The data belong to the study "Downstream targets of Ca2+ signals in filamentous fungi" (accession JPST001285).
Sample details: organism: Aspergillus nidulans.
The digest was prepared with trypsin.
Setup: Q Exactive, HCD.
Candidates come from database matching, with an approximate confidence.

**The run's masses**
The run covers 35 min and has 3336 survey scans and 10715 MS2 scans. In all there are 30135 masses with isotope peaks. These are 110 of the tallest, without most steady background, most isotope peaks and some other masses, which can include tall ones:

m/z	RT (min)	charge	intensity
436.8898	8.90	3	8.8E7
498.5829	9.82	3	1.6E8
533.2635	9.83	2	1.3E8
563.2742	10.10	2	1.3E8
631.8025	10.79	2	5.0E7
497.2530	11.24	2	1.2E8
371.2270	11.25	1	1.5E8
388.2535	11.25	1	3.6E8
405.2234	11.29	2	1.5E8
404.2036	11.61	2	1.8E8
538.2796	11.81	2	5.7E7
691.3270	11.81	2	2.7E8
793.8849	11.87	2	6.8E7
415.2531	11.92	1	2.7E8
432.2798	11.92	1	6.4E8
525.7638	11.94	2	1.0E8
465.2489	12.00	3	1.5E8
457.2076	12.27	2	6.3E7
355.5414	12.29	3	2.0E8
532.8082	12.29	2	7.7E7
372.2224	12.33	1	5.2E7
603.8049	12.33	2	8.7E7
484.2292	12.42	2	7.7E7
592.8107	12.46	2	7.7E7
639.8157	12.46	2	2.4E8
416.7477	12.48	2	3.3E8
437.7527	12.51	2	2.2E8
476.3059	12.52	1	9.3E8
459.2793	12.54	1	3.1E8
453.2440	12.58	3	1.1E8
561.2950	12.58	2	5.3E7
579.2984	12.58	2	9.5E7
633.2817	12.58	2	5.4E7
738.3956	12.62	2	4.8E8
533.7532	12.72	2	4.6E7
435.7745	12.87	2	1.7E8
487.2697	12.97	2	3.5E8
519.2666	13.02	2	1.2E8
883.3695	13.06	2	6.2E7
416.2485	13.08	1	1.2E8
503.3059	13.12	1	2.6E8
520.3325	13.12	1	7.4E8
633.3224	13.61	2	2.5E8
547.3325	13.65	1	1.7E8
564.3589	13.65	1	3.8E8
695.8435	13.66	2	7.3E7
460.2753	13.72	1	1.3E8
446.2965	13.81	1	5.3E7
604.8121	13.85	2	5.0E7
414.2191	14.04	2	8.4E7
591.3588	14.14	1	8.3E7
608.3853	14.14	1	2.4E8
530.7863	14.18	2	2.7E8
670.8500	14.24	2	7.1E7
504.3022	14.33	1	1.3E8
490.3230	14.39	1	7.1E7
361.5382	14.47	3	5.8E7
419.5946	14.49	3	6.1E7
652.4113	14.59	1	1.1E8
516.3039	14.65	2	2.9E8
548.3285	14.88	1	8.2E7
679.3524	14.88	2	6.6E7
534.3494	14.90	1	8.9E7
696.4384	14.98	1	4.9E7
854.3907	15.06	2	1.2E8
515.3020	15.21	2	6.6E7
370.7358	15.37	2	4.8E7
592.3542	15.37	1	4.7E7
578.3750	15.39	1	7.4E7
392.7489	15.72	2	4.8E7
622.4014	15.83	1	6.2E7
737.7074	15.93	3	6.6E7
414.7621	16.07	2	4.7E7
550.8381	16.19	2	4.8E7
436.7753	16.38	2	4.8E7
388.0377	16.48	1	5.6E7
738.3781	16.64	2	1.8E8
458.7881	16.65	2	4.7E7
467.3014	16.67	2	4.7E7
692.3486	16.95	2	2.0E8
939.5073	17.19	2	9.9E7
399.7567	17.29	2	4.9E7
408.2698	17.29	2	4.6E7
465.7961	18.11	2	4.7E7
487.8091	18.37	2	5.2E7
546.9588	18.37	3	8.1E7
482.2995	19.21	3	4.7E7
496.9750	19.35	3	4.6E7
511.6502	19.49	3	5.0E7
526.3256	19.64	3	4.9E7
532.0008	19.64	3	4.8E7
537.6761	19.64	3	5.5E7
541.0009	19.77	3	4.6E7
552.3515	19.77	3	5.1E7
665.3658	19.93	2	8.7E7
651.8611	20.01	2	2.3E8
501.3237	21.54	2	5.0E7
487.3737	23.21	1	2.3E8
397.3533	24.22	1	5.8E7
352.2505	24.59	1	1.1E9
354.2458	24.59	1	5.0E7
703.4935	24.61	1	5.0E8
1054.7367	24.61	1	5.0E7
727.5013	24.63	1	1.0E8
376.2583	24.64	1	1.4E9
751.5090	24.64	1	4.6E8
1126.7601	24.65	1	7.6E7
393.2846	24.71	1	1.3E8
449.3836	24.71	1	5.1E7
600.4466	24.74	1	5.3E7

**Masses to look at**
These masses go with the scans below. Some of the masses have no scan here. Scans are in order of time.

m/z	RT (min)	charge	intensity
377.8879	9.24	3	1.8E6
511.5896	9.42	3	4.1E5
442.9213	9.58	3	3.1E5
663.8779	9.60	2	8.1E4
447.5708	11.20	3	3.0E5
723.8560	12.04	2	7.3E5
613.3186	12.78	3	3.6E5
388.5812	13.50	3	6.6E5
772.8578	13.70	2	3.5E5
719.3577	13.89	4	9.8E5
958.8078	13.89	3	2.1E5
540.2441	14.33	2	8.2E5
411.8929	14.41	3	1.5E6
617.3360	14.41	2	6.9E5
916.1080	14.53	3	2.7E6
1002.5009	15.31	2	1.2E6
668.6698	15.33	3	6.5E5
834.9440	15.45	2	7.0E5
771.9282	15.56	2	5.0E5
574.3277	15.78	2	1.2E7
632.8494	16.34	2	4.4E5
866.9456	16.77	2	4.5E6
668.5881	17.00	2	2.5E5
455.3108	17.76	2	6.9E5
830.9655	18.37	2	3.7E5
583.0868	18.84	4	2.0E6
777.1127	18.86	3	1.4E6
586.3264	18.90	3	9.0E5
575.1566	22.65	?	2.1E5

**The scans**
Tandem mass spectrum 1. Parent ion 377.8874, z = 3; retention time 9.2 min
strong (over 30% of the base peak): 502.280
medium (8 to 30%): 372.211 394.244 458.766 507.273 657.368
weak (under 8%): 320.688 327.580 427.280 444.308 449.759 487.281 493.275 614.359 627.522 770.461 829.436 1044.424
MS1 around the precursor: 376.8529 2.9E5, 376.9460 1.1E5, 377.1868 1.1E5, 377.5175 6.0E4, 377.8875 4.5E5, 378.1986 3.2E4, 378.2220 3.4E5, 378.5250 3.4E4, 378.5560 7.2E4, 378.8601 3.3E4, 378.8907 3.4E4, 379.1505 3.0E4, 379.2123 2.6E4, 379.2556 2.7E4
Explained peaks: -
Call: no peptide assigned

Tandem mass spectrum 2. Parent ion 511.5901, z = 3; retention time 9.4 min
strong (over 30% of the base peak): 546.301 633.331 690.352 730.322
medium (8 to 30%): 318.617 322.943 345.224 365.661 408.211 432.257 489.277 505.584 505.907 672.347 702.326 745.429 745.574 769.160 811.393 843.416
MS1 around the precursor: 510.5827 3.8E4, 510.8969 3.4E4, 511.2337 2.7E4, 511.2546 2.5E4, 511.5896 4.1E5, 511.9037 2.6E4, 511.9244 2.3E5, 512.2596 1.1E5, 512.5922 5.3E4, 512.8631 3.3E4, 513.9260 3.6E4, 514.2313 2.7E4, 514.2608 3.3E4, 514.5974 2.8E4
Explained peaks: {"y4": 546.301, "y5 +S": 633.331, "y6 +G": 690.352, "b6": 730.322, "b6^2+": 365.661, "b7 +L": 843.416, "y6-H2O": 672.347, "prec-H2O^3+": 505.584, "prec-NH3^3+": 505.907}
Call: MEPRESLGSSRQR (fair)

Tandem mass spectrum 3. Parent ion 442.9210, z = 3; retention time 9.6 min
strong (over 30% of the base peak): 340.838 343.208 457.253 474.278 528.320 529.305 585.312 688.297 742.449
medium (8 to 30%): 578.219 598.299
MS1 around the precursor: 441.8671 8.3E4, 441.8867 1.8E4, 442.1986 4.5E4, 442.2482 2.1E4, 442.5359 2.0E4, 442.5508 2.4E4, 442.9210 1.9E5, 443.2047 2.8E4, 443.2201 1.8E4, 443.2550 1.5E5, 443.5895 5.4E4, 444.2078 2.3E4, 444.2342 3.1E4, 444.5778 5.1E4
Explained peaks: {"y7": 742.449, "b3 +RSV": 343.208, "b4 +N": 457.253, "b5 +Q": 585.312, "y5-H2O": 528.320, "y5-NH3": 529.305}
Call: RSVNQPVQTGLK (good)

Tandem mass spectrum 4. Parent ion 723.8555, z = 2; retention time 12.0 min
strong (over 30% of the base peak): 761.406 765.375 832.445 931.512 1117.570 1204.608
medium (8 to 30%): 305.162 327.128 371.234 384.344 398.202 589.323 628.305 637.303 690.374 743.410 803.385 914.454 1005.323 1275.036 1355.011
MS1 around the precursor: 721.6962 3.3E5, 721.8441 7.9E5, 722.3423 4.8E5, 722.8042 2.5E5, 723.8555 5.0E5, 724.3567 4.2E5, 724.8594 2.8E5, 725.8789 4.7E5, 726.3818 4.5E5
Explained peaks: {"y5": 589.323, "y6 +T": 690.374, "y7 +A": 761.406, "y8 +A": 832.445, "y9 +V": 931.512, "y11 +GE": 1117.570, "y12 +S": 1204.608, "y3-H2O": 371.234}
Call: NQSGEVAATAEELK (firm)

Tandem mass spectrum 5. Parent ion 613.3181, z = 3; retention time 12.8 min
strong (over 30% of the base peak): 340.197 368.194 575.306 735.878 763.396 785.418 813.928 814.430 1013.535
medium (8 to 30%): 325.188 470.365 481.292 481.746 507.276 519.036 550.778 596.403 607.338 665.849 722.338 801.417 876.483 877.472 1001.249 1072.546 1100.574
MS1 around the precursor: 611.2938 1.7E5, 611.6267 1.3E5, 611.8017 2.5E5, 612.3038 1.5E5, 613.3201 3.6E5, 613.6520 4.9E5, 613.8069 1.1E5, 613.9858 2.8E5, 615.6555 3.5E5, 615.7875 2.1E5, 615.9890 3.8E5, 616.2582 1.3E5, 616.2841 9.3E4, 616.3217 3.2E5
Explained peaks: {"y7": 763.396, "y8 +I": 876.483, "y9 +H": 1013.535, "y9^2+": 507.276, "y10 +S": 1100.574, "y11^2+ +I": 607.338, "y14^2+ +AAD": 735.878, "y15^2+ +V": 785.418, "y16^2+ +G": 813.928, "y17^3+ +P": 575.306, "b5": 368.194, "b11^2+": 481.746, "a5": 340.197, "int(PGVA)": 325.188, "y16^2+ isotope": 814.430}
Call: GGPGVAADISHINTNSTVK (good)

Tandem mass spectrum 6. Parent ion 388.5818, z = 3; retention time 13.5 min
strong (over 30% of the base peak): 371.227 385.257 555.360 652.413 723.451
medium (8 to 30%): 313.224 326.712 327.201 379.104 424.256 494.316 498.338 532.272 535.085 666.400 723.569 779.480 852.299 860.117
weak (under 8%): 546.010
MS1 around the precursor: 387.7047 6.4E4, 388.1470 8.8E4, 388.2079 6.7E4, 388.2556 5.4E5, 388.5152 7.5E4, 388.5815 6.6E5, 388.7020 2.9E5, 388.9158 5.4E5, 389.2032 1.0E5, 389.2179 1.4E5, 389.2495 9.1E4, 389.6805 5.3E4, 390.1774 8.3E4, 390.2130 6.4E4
Explained peaks: {"y3 +LPR": 385.257, "y4 +I": 498.338, "y5 +G": 555.360, "y6 +P": 652.413, "y6^2+": 326.712, "y7 +A": 723.451, "b7": 666.400, "b8 +I": 779.480, "b4-NH3": 424.256, "b5-H2O": 494.316, "int(LKA)": 313.224}
Call: AQLKAPGILPR (good)

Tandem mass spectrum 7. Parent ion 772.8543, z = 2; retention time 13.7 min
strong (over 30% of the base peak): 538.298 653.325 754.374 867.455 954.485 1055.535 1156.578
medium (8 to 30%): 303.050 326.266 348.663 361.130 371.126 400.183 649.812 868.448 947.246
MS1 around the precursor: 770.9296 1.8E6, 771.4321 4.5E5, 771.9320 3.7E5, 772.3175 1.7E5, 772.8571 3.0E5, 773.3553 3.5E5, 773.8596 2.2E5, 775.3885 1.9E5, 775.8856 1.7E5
Explained peaks: {"y4": 538.298, "y5 +D": 653.325, "y6 +T": 754.374, "y7 +L": 867.455, "y8 +S": 954.485, "y9 +T": 1055.535, "y10 +T": 1156.578}
Call: SGDETTSLTDYVTR (firm)

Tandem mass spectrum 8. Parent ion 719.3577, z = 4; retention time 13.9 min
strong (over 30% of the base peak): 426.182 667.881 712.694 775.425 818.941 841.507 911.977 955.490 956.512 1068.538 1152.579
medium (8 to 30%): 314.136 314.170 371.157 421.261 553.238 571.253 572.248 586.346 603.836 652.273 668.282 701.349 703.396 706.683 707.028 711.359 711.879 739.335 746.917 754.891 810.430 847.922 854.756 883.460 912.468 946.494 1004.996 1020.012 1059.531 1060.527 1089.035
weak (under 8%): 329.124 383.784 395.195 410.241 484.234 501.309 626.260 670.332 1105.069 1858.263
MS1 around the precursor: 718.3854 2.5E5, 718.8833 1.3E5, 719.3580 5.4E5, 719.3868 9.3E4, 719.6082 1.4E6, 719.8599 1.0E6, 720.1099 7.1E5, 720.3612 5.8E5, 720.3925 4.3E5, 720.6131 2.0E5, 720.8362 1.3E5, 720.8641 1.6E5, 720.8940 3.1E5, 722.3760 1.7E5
Explained peaks: {"y4": 501.309, "y10^2+": 586.346, "y11^2+ +Y": 667.881, "y12^2+ +A": 703.396, "y13^2+ +S": 746.917, "y14^2+ +G": 775.425, "y15^2+ +S": 818.941, "y16^2+ +E": 883.460, "y17^2+ +G": 911.977, "y18^2+ +S": 955.490, "y19^2+ +E": 1020.012, "y20^2+ +P": 1068.538, "y20^3+": 712.694, "y22^2+ +PA": 1152.579, "b3 +EAL": 314.170, "b5 +PC[Carbamidomethyl]": 571.253, "y15-NH3^2+": 810.430, "y18-H2O^2+": 946.494, "y20-H2O^2+": 1059.531, "b5-H2O": 553.238, "int(PES)": 314.136, "int(PESG)": 371.157, "int(PAPE)": 395.195, "int(PC[Carbamidomethyl]PA)": 426.182, "int(PC[Carbamidomethyl]PAPE)": 652.273}
Call: EALPC[Carbamidomethyl]PAPESGESGSAYSSILNRPTRK (firm)

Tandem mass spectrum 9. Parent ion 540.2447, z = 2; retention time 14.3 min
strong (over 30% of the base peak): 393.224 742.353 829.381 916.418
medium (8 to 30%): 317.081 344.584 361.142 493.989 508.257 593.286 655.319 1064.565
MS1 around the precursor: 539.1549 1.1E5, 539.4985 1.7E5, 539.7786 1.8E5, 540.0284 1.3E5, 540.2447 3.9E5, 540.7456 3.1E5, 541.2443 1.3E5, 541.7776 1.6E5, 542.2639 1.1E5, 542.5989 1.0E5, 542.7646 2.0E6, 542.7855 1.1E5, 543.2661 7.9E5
Explained peaks: {"y3 +AFR": 393.224, "y4 +D": 508.257, "y5 +F": 655.319, "y6 +S": 742.353, "y7 +S": 829.381, "y8 +S": 916.418}
Call: YSSSFDAFR (firm)

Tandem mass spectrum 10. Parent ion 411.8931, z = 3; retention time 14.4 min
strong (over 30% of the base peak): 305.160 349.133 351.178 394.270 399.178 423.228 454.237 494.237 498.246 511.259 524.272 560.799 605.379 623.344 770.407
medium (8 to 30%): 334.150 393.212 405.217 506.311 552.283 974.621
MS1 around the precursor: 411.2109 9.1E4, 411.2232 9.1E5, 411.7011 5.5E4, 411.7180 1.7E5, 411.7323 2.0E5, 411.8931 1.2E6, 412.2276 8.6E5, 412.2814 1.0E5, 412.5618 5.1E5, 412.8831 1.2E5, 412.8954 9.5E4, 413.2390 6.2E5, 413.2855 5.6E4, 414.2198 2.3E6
Explained peaks: {"y3 +EFK": 423.228, "y4 +T": 524.272, "y5 +V": 623.344, "y6 +F": 770.407, "y7^2+ +H": 454.237, "y8^2+ +N": 511.259, "y9^2+ +V": 560.799, "y3-H2O": 405.217, "y9-NH3^2+": 552.283, "int(VNH)": 351.178, "int(NHF)": 399.178, "int(VNHF)": 498.246}
Call: LVNHFVTEFK (firm)

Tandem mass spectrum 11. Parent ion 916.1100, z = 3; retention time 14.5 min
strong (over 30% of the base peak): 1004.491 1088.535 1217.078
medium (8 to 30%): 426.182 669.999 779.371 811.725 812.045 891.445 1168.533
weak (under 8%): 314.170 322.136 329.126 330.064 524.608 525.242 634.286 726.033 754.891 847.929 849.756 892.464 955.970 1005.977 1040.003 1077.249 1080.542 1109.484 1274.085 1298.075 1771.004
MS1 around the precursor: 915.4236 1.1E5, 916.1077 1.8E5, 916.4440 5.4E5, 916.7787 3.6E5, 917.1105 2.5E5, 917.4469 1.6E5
Relative to scan 8, the neutral mass is about 128.09 Da lighter. Shared peaks include scan 8's b3. Shifted by that mass, divided by the ion's charge: scan 8's y15^2+ to 754.891 (y14^2+ here), y17^2+ to 847.929 (y16^2+ here), y18^2+ to 891.445 (y17^2+ here), y19^2+ to 955.970 (y18^2+ here), y20^2+ to 1004.491 (y19^2+ here).
Explained peaks: {"y14^2+": 754.891, "y16^2+ +GE": 847.929, "y17^2+ +S": 891.445, "y18^2+ +E": 955.970, "y19^2+ +P": 1004.491, "y20^2+ +A": 1040.003, "y21^2+ +P": 1088.535, "y22^2+ +C[Carbamidomethyl]": 1168.533, "y23^2+ +P": 1217.078, "y23^3+": 811.725, "b3 +EAL": 314.170, "b11": 1109.484, "int(C[Carbamidomethyl]PA)": 329.126, "int(PC[Carbamidomethyl]PA)": 426.182}
Call: EALPC[Carbamidomethyl]PAPESGESGSAYSSILNRPTR (good)

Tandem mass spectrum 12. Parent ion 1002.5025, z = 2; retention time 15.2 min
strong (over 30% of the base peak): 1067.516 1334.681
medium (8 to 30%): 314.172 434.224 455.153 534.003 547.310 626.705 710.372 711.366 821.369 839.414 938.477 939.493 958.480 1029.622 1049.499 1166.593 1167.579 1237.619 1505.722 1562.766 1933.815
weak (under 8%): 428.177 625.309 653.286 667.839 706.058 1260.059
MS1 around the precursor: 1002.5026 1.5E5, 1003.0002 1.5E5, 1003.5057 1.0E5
Explained peaks: {"y4": 434.224, "y5 +L": 547.310, "y6 +Y": 710.372, "y7 +E": 839.414, "y8 +V": 938.477, "y9 +E": 1067.516, "y10 +V": 1166.593, "y11 +A": 1237.619, "y12 +P": 1334.681, "y12^2+": 667.839, "y14 +GN": 1505.722, "y15 +G": 1562.766, "b3 +VVD": 314.172, "b7-NH3": 653.286, "b9-NH3": 821.369, "b11-NH3": 1049.499}
Call: VVDQGGNPAVEVEYLGETK (firm)

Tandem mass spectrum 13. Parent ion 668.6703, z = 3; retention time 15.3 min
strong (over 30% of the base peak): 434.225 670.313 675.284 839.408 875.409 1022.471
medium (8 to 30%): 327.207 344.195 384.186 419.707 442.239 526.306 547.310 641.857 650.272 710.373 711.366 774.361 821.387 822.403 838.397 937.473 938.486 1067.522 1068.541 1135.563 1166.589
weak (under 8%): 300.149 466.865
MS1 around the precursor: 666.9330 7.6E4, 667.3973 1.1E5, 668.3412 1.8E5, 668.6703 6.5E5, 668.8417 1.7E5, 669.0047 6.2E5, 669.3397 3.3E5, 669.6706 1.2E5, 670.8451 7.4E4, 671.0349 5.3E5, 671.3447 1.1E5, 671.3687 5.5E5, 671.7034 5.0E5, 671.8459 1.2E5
The same neutral mass as scan 12, in a different charge state and at about the same time. Recurring here: that scan's y4, y5, y6, y7, y8, y9 and y10.
Explained peaks: {"y4": 434.225, "y5 +L": 547.310, "y6 +Y": 710.373, "y7 +E": 839.408, "y8 +V": 938.486, "y9 +E": 1067.522, "y10 +V": 1166.589, "b7": 670.313, "b9 +PA": 838.397, "b10 +V": 937.473, "y7-NH3": 822.403, "b9-NH3": 821.387}
Call: VVDQGGNPAVEVEYLGETK (good)

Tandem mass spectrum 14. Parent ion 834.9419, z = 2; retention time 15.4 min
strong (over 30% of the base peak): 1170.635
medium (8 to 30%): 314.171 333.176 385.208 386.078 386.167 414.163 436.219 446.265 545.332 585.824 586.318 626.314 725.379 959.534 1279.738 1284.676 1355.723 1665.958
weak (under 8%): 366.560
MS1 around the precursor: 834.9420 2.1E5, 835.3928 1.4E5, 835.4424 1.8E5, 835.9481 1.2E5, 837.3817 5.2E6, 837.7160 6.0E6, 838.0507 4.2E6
Explained peaks: {"y3 +GEK": 333.176, "y4 +L": 446.265, "y5 +V": 545.332, "y9": 959.534, "y11 +PN": 1170.635, "y11^2+": 585.824, "y12 +N": 1284.676, "y13 +A": 1355.723, "b3 +ALE": 314.171, "b4 +A": 385.208, "int(PNSD)": 414.163, "int(PNSDLV)": 626.314}
Call: ALEANPNSDLVVLGEK (good)

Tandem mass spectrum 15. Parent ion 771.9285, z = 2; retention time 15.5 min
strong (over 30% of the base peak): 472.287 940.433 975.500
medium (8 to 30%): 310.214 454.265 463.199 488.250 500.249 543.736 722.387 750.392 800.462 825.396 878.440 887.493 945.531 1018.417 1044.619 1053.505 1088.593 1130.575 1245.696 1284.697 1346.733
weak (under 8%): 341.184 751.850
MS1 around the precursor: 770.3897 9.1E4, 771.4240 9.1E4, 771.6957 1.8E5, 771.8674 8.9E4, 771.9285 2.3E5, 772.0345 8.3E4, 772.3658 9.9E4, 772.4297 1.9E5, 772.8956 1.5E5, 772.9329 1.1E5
Explained peaks: {"y6": 750.392, "y7 +Q": 878.440, "y8 +P": 975.500, "y8^2+": 488.250, "y9 +I": 1088.593, "y11 +PV": 1284.697, "b5": 454.265, "b10-H2O": 945.531, "int(IPV)": 310.214}
Call: SGIPVIPQGNLYQR isolated at M+1 (good)

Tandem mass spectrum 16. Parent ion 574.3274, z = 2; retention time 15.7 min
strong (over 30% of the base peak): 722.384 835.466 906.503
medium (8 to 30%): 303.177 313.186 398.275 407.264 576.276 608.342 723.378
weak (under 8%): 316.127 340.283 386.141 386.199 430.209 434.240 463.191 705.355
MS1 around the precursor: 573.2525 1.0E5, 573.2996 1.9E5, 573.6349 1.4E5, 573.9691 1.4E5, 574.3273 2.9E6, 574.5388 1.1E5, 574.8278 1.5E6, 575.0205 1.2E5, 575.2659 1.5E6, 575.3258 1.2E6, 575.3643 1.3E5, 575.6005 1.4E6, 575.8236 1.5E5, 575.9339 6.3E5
Explained peaks: {"y3 +FIK": 407.264, "y5 +SN": 608.342, "y6 +N": 722.384, "y7 +L": 835.466, "y8 +A": 906.503, "b4": 313.186, "y6-NH3": 705.355, "b8-H2O": 723.378, "int(NSN)": 316.127, "int(NSNF)": 463.191}
Call: AGIALNSNFIK (firm)

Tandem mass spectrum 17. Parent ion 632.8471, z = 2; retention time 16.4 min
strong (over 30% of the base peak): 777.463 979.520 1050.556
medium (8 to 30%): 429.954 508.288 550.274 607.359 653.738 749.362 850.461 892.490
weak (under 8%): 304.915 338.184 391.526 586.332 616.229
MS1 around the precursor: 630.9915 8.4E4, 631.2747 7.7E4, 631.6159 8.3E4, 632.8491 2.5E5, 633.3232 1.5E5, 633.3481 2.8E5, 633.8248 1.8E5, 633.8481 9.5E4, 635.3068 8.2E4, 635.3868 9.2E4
Explained peaks: {"y2 +YR": 338.184, "y4 +GL": 508.288, "y5 +V": 607.359, "y7 +GI": 777.463, "y8 +D": 892.490, "y9 +S": 979.520, "y10 +A": 1050.556}
Call: TLASDGIVGLYR (firm)

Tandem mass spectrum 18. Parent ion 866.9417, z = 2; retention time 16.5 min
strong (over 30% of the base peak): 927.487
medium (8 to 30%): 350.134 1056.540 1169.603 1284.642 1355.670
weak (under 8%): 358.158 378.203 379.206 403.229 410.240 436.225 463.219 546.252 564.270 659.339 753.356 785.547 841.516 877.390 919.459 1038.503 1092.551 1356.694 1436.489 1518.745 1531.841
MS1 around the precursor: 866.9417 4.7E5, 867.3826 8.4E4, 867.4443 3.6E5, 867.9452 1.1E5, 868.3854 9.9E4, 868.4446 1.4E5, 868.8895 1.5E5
Explained peaks: {"y3 +EVR": 403.229, "y8": 927.487, "y9 +E": 1056.540, "y10 +L": 1169.603, "y11 +D": 1284.642, "y12 +A": 1355.670, "y13 +Y": 1518.745, "b3 +TIY": 378.203, "b5 +AD": 564.270, "y9-H2O": 1038.503, "b5-H2O": 546.252, "b6-H2O": 659.339, "int(YAD)": 350.134, "int(DLE)": 358.158, "int(PNVV)": 410.240, "int(IYAD)": 463.219}
Call: TIYADLEPNVVDEVR (firm)

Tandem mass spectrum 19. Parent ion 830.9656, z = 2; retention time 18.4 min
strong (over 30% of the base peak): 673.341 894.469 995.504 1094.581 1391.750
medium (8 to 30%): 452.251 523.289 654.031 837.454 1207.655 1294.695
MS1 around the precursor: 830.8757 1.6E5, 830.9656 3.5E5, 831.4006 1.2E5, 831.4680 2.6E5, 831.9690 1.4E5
Explained peaks: {"y4": 452.251, "y5 +A": 523.289, "y8 +SNI": 837.454, "y9 +G": 894.469, "y10 +T": 995.504, "y11 +V": 1094.581, "y12 +L": 1207.655, "y13 +S": 1294.695, "y14 +P": 1391.750}
Call: GVLPSLVTGSNIAGFTK (firm)

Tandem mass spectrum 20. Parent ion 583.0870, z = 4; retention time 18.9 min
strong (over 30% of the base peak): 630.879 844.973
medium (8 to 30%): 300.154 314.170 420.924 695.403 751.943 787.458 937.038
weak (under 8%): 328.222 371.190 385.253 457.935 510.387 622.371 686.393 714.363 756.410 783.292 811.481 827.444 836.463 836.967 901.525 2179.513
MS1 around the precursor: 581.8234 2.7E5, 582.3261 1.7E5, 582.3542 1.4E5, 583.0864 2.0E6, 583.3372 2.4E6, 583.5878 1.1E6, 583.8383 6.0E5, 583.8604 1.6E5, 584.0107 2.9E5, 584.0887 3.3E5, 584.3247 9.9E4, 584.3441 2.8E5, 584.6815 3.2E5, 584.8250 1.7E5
Explained peaks: {"y3 +PLR": 385.253, "y7": 811.481, "y11^2+": 630.879, "y11^3+": 420.924, "y12^2+ +E": 695.403, "y13^2+ +I": 751.943, "y14^2+ +A": 787.458, "y15^2+ +D": 844.973, "y16^2+ +I": 901.525, "y17^2+ +A": 937.038, "b3 +TLL": 328.222, "b7": 756.410, "b8 +A": 827.444, "y11-NH3^2+": 622.371, "y12-H2O^2+": 686.393, "y15-NH3^2+": 836.463, "int(AID)": 300.154, "int(LEA)": 314.170, "int(AIDA)": 371.190, "y15-NH3^2+ isotope": 836.967}
Call: TLLEAIDAIEPPVRPSNKPLR (firm)

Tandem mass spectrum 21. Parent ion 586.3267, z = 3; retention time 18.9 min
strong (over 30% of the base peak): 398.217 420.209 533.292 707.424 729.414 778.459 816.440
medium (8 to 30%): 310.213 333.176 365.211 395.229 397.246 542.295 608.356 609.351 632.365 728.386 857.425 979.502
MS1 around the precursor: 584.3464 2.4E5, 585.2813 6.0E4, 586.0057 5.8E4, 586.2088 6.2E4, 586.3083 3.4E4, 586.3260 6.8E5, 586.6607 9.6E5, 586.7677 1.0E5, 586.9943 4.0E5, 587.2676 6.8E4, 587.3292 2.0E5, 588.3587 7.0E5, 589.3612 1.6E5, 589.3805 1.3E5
Explained peaks: {"y3 +ADK": 333.176, "y4 +S": 420.209, "y5 +I": 533.292, "y6 +V": 632.365, "y7 +P": 729.414, "y7^2+": 365.211, "y8 +S": 816.440, "y9 +Y": 979.502, "b3 +IHF": 398.217, "b5 +PL": 608.356, "b6 +V": 707.424, "b7 +A": 778.459, "int(PLV)": 310.213, "int(SPVI)": 397.246}
Call: IHFPLVAYSPVISADK (firm)

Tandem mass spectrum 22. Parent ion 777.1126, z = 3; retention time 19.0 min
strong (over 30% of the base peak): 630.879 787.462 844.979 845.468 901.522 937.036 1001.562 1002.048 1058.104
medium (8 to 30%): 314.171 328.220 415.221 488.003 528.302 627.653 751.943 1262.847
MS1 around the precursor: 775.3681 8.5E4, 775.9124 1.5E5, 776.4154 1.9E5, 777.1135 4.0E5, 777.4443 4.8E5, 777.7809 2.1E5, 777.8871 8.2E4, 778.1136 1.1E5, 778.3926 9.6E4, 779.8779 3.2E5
Same neutral mass as scan 20, at another charge and at about the same time. Recurring here: scan 20's b3, y11^2+, y13^2+, y14^2+, y15^2+, y16^2+ and y17^2+.
Explained peaks: {"y11^2+": 630.879, "y13^2+ +IE": 751.943, "y14^2+ +A": 787.462, "y15^2+ +D": 844.979, "y16^2+ +I": 901.522, "y17^2+ +A": 937.036, "y18^2+ +E": 1001.562, "y19^2+ +L": 1058.104, "b3 +TLL": 328.220, "b5 +EA": 528.302, "int(LEA)": 314.171}
Call: TLLEAIDAIEPPVRPSNKPLR (good)

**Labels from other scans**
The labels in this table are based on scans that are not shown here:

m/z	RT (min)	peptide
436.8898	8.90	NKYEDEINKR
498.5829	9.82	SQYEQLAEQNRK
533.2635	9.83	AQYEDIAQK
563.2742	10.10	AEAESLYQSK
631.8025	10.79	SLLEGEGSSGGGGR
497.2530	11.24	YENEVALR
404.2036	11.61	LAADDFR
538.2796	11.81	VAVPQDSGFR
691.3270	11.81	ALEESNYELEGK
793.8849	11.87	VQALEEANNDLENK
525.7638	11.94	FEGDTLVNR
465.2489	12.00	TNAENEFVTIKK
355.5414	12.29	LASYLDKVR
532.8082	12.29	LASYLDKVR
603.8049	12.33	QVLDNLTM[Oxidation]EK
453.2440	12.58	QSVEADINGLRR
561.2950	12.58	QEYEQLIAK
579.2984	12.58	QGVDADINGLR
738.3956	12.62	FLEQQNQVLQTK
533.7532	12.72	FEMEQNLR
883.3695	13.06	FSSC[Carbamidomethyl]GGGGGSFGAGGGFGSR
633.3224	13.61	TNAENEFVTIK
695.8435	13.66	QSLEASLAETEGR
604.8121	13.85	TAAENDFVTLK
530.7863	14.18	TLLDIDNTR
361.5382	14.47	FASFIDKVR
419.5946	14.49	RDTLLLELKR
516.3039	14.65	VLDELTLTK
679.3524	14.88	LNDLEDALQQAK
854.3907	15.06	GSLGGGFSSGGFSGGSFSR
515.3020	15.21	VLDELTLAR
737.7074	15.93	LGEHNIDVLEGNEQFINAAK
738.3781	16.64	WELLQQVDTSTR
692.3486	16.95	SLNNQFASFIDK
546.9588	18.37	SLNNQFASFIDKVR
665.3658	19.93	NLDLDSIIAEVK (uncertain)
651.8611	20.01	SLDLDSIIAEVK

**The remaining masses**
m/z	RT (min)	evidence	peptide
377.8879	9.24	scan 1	unknown
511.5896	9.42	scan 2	MEPRESLGSSRQR (uncertain)
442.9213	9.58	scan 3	RSVNQPVQTGLK
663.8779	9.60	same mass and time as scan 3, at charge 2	RSVNQPVQTGLK
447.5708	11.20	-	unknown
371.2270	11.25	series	probably an ethoxylated polymer, one of a series with steps of C2H4O
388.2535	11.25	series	probably an ethoxylated polymer, one of a series with steps of C2H4O
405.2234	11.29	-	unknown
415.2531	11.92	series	probably an ethoxylated polymer, one of a series with steps of C2H4O
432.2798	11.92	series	probably an ethoxylated polymer, one of a series with steps of C2H4O
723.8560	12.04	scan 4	NQSGEVAATAEELK
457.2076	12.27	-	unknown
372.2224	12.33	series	probably an ethoxylated polymer, one of a series with steps of C2H4O
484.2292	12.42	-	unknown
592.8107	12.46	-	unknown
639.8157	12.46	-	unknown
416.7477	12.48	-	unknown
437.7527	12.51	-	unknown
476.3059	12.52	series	probably an ethoxylated polymer, one of a series with steps of C2H4O
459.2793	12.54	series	probably an ethoxylated polymer, one of a series with steps of C2H4O
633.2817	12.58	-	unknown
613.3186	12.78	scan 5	GGPGVAADISHINTNSTVK
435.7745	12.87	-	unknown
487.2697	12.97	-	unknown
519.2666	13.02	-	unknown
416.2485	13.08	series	probably an ethoxylated polymer, one of a series with steps of C2H4O
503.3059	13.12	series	probably an ethoxylated polymer, one of a series with steps of C2H4O
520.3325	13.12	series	probably an ethoxylated polymer, one of a series with steps of C2H4O
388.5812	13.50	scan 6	AQLKAPGILPR
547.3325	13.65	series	probably an ethoxylated polymer, one of a series with steps of C2H4O
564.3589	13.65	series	probably an ethoxylated polymer, one of a series with steps of C2H4O
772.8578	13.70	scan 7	SGDETTSLTDYVTR
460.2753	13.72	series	probably an ethoxylated polymer, one of a series with steps of C2H4O
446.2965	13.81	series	probably an ethoxylated polymer, one of a series with steps of C2H4O
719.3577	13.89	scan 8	EALPC[Carbamidomethyl]PAPESGESGSAYSSILNRPTRK
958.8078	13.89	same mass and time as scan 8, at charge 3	EALPC[Carbamidomethyl]PAPESGESGSAYSSILNRPTRK
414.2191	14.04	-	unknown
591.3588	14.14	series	probably an ethoxylated polymer, one of a series with steps of C2H4O
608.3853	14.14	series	probably an ethoxylated polymer, one of a series with steps of C2H4O
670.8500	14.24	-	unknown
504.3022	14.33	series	probably an ethoxylated polymer, one of a series with steps of C2H4O
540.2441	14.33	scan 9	YSSSFDAFR
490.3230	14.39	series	probably an ethoxylated polymer, one of a series with steps of C2H4O
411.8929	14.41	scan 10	LVNHFVTEFK
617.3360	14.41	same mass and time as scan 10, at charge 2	LVNHFVTEFK
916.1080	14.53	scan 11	EALPC[Carbamidomethyl]PAPESGESGSAYSSILNRPTR
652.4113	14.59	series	probably an ethoxylated polymer, one of a series with steps of C2H4O
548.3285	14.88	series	probably an ethoxylated polymer, one of a series with steps of C2H4O
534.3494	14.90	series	probably an ethoxylated polymer, one of a series with steps of C2H4O
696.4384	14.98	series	probably an ethoxylated polymer, one of a series with steps of C2H4O
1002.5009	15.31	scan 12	VVDQGGNPAVEVEYLGETK
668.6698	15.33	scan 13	VVDQGGNPAVEVEYLGETK
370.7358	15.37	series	probably an ethoxylated polymer, one of a series with steps of C2H4O
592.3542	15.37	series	probably an ethoxylated polymer, one of a series with steps of C2H4O
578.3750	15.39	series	probably an ethoxylated polymer, one of a series with steps of C2H4O
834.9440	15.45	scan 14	ALEANPNSDLVVLGEK
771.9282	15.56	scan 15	SGIPVIPQGNLYQR isolated at M+1
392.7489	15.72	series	probably an ethoxylated polymer, one of a series with steps of C2H4O
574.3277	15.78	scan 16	AGIALNSNFIK
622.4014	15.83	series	probably an ethoxylated polymer, one of a series with steps of C2H4O
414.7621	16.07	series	probably an ethoxylated polymer, one of a series with steps of C2H4O
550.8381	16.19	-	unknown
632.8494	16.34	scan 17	TLASDGIVGLYR
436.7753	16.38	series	probably an ethoxylated polymer, one of a series with steps of C2H4O
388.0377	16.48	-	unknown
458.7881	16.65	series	probably an ethoxylated polymer, one of a series with steps of C2H4O
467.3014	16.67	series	probably an ethoxylated polymer, one of a series with steps of C2H4O
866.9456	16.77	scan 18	TIYADLEPNVVDEVR
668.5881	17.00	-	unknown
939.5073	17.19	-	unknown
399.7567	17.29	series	probably an ethoxylated polymer, one of a series with steps of C2H4O
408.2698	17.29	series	probably an ethoxylated polymer, one of a series with steps of C2H4O
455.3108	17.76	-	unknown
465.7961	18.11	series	probably an ethoxylated polymer, one of a series with steps of C2H4O
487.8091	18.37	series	probably an ethoxylated polymer, one of a series with steps of C2H4O
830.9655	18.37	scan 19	GVLPSLVTGSNIAGFTK
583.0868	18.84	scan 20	TLLEAIDAIEPPVRPSNKPLR
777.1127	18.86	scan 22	TLLEAIDAIEPPVRPSNKPLR
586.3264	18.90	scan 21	IHFPLVAYSPVISADK
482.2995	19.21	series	probably an ethoxylated polymer, one of a series with steps of C2H4O
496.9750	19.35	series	probably an ethoxylated polymer, one of a series with steps of C2H4O
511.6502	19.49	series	probably an ethoxylated polymer, one of a series with steps of C2H4O
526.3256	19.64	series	probably an ethoxylated polymer, one of a series with steps of C2H4O
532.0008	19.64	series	probably an ethoxylated polymer, one of a series with steps of C2H4O
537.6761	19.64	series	probably an ethoxylated polymer, one of a series with steps of C2H4O
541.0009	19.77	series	probably an ethoxylated polymer, one of a series with steps of C2H4O
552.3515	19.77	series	probably an ethoxylated polymer, one of a series with steps of C2H4O
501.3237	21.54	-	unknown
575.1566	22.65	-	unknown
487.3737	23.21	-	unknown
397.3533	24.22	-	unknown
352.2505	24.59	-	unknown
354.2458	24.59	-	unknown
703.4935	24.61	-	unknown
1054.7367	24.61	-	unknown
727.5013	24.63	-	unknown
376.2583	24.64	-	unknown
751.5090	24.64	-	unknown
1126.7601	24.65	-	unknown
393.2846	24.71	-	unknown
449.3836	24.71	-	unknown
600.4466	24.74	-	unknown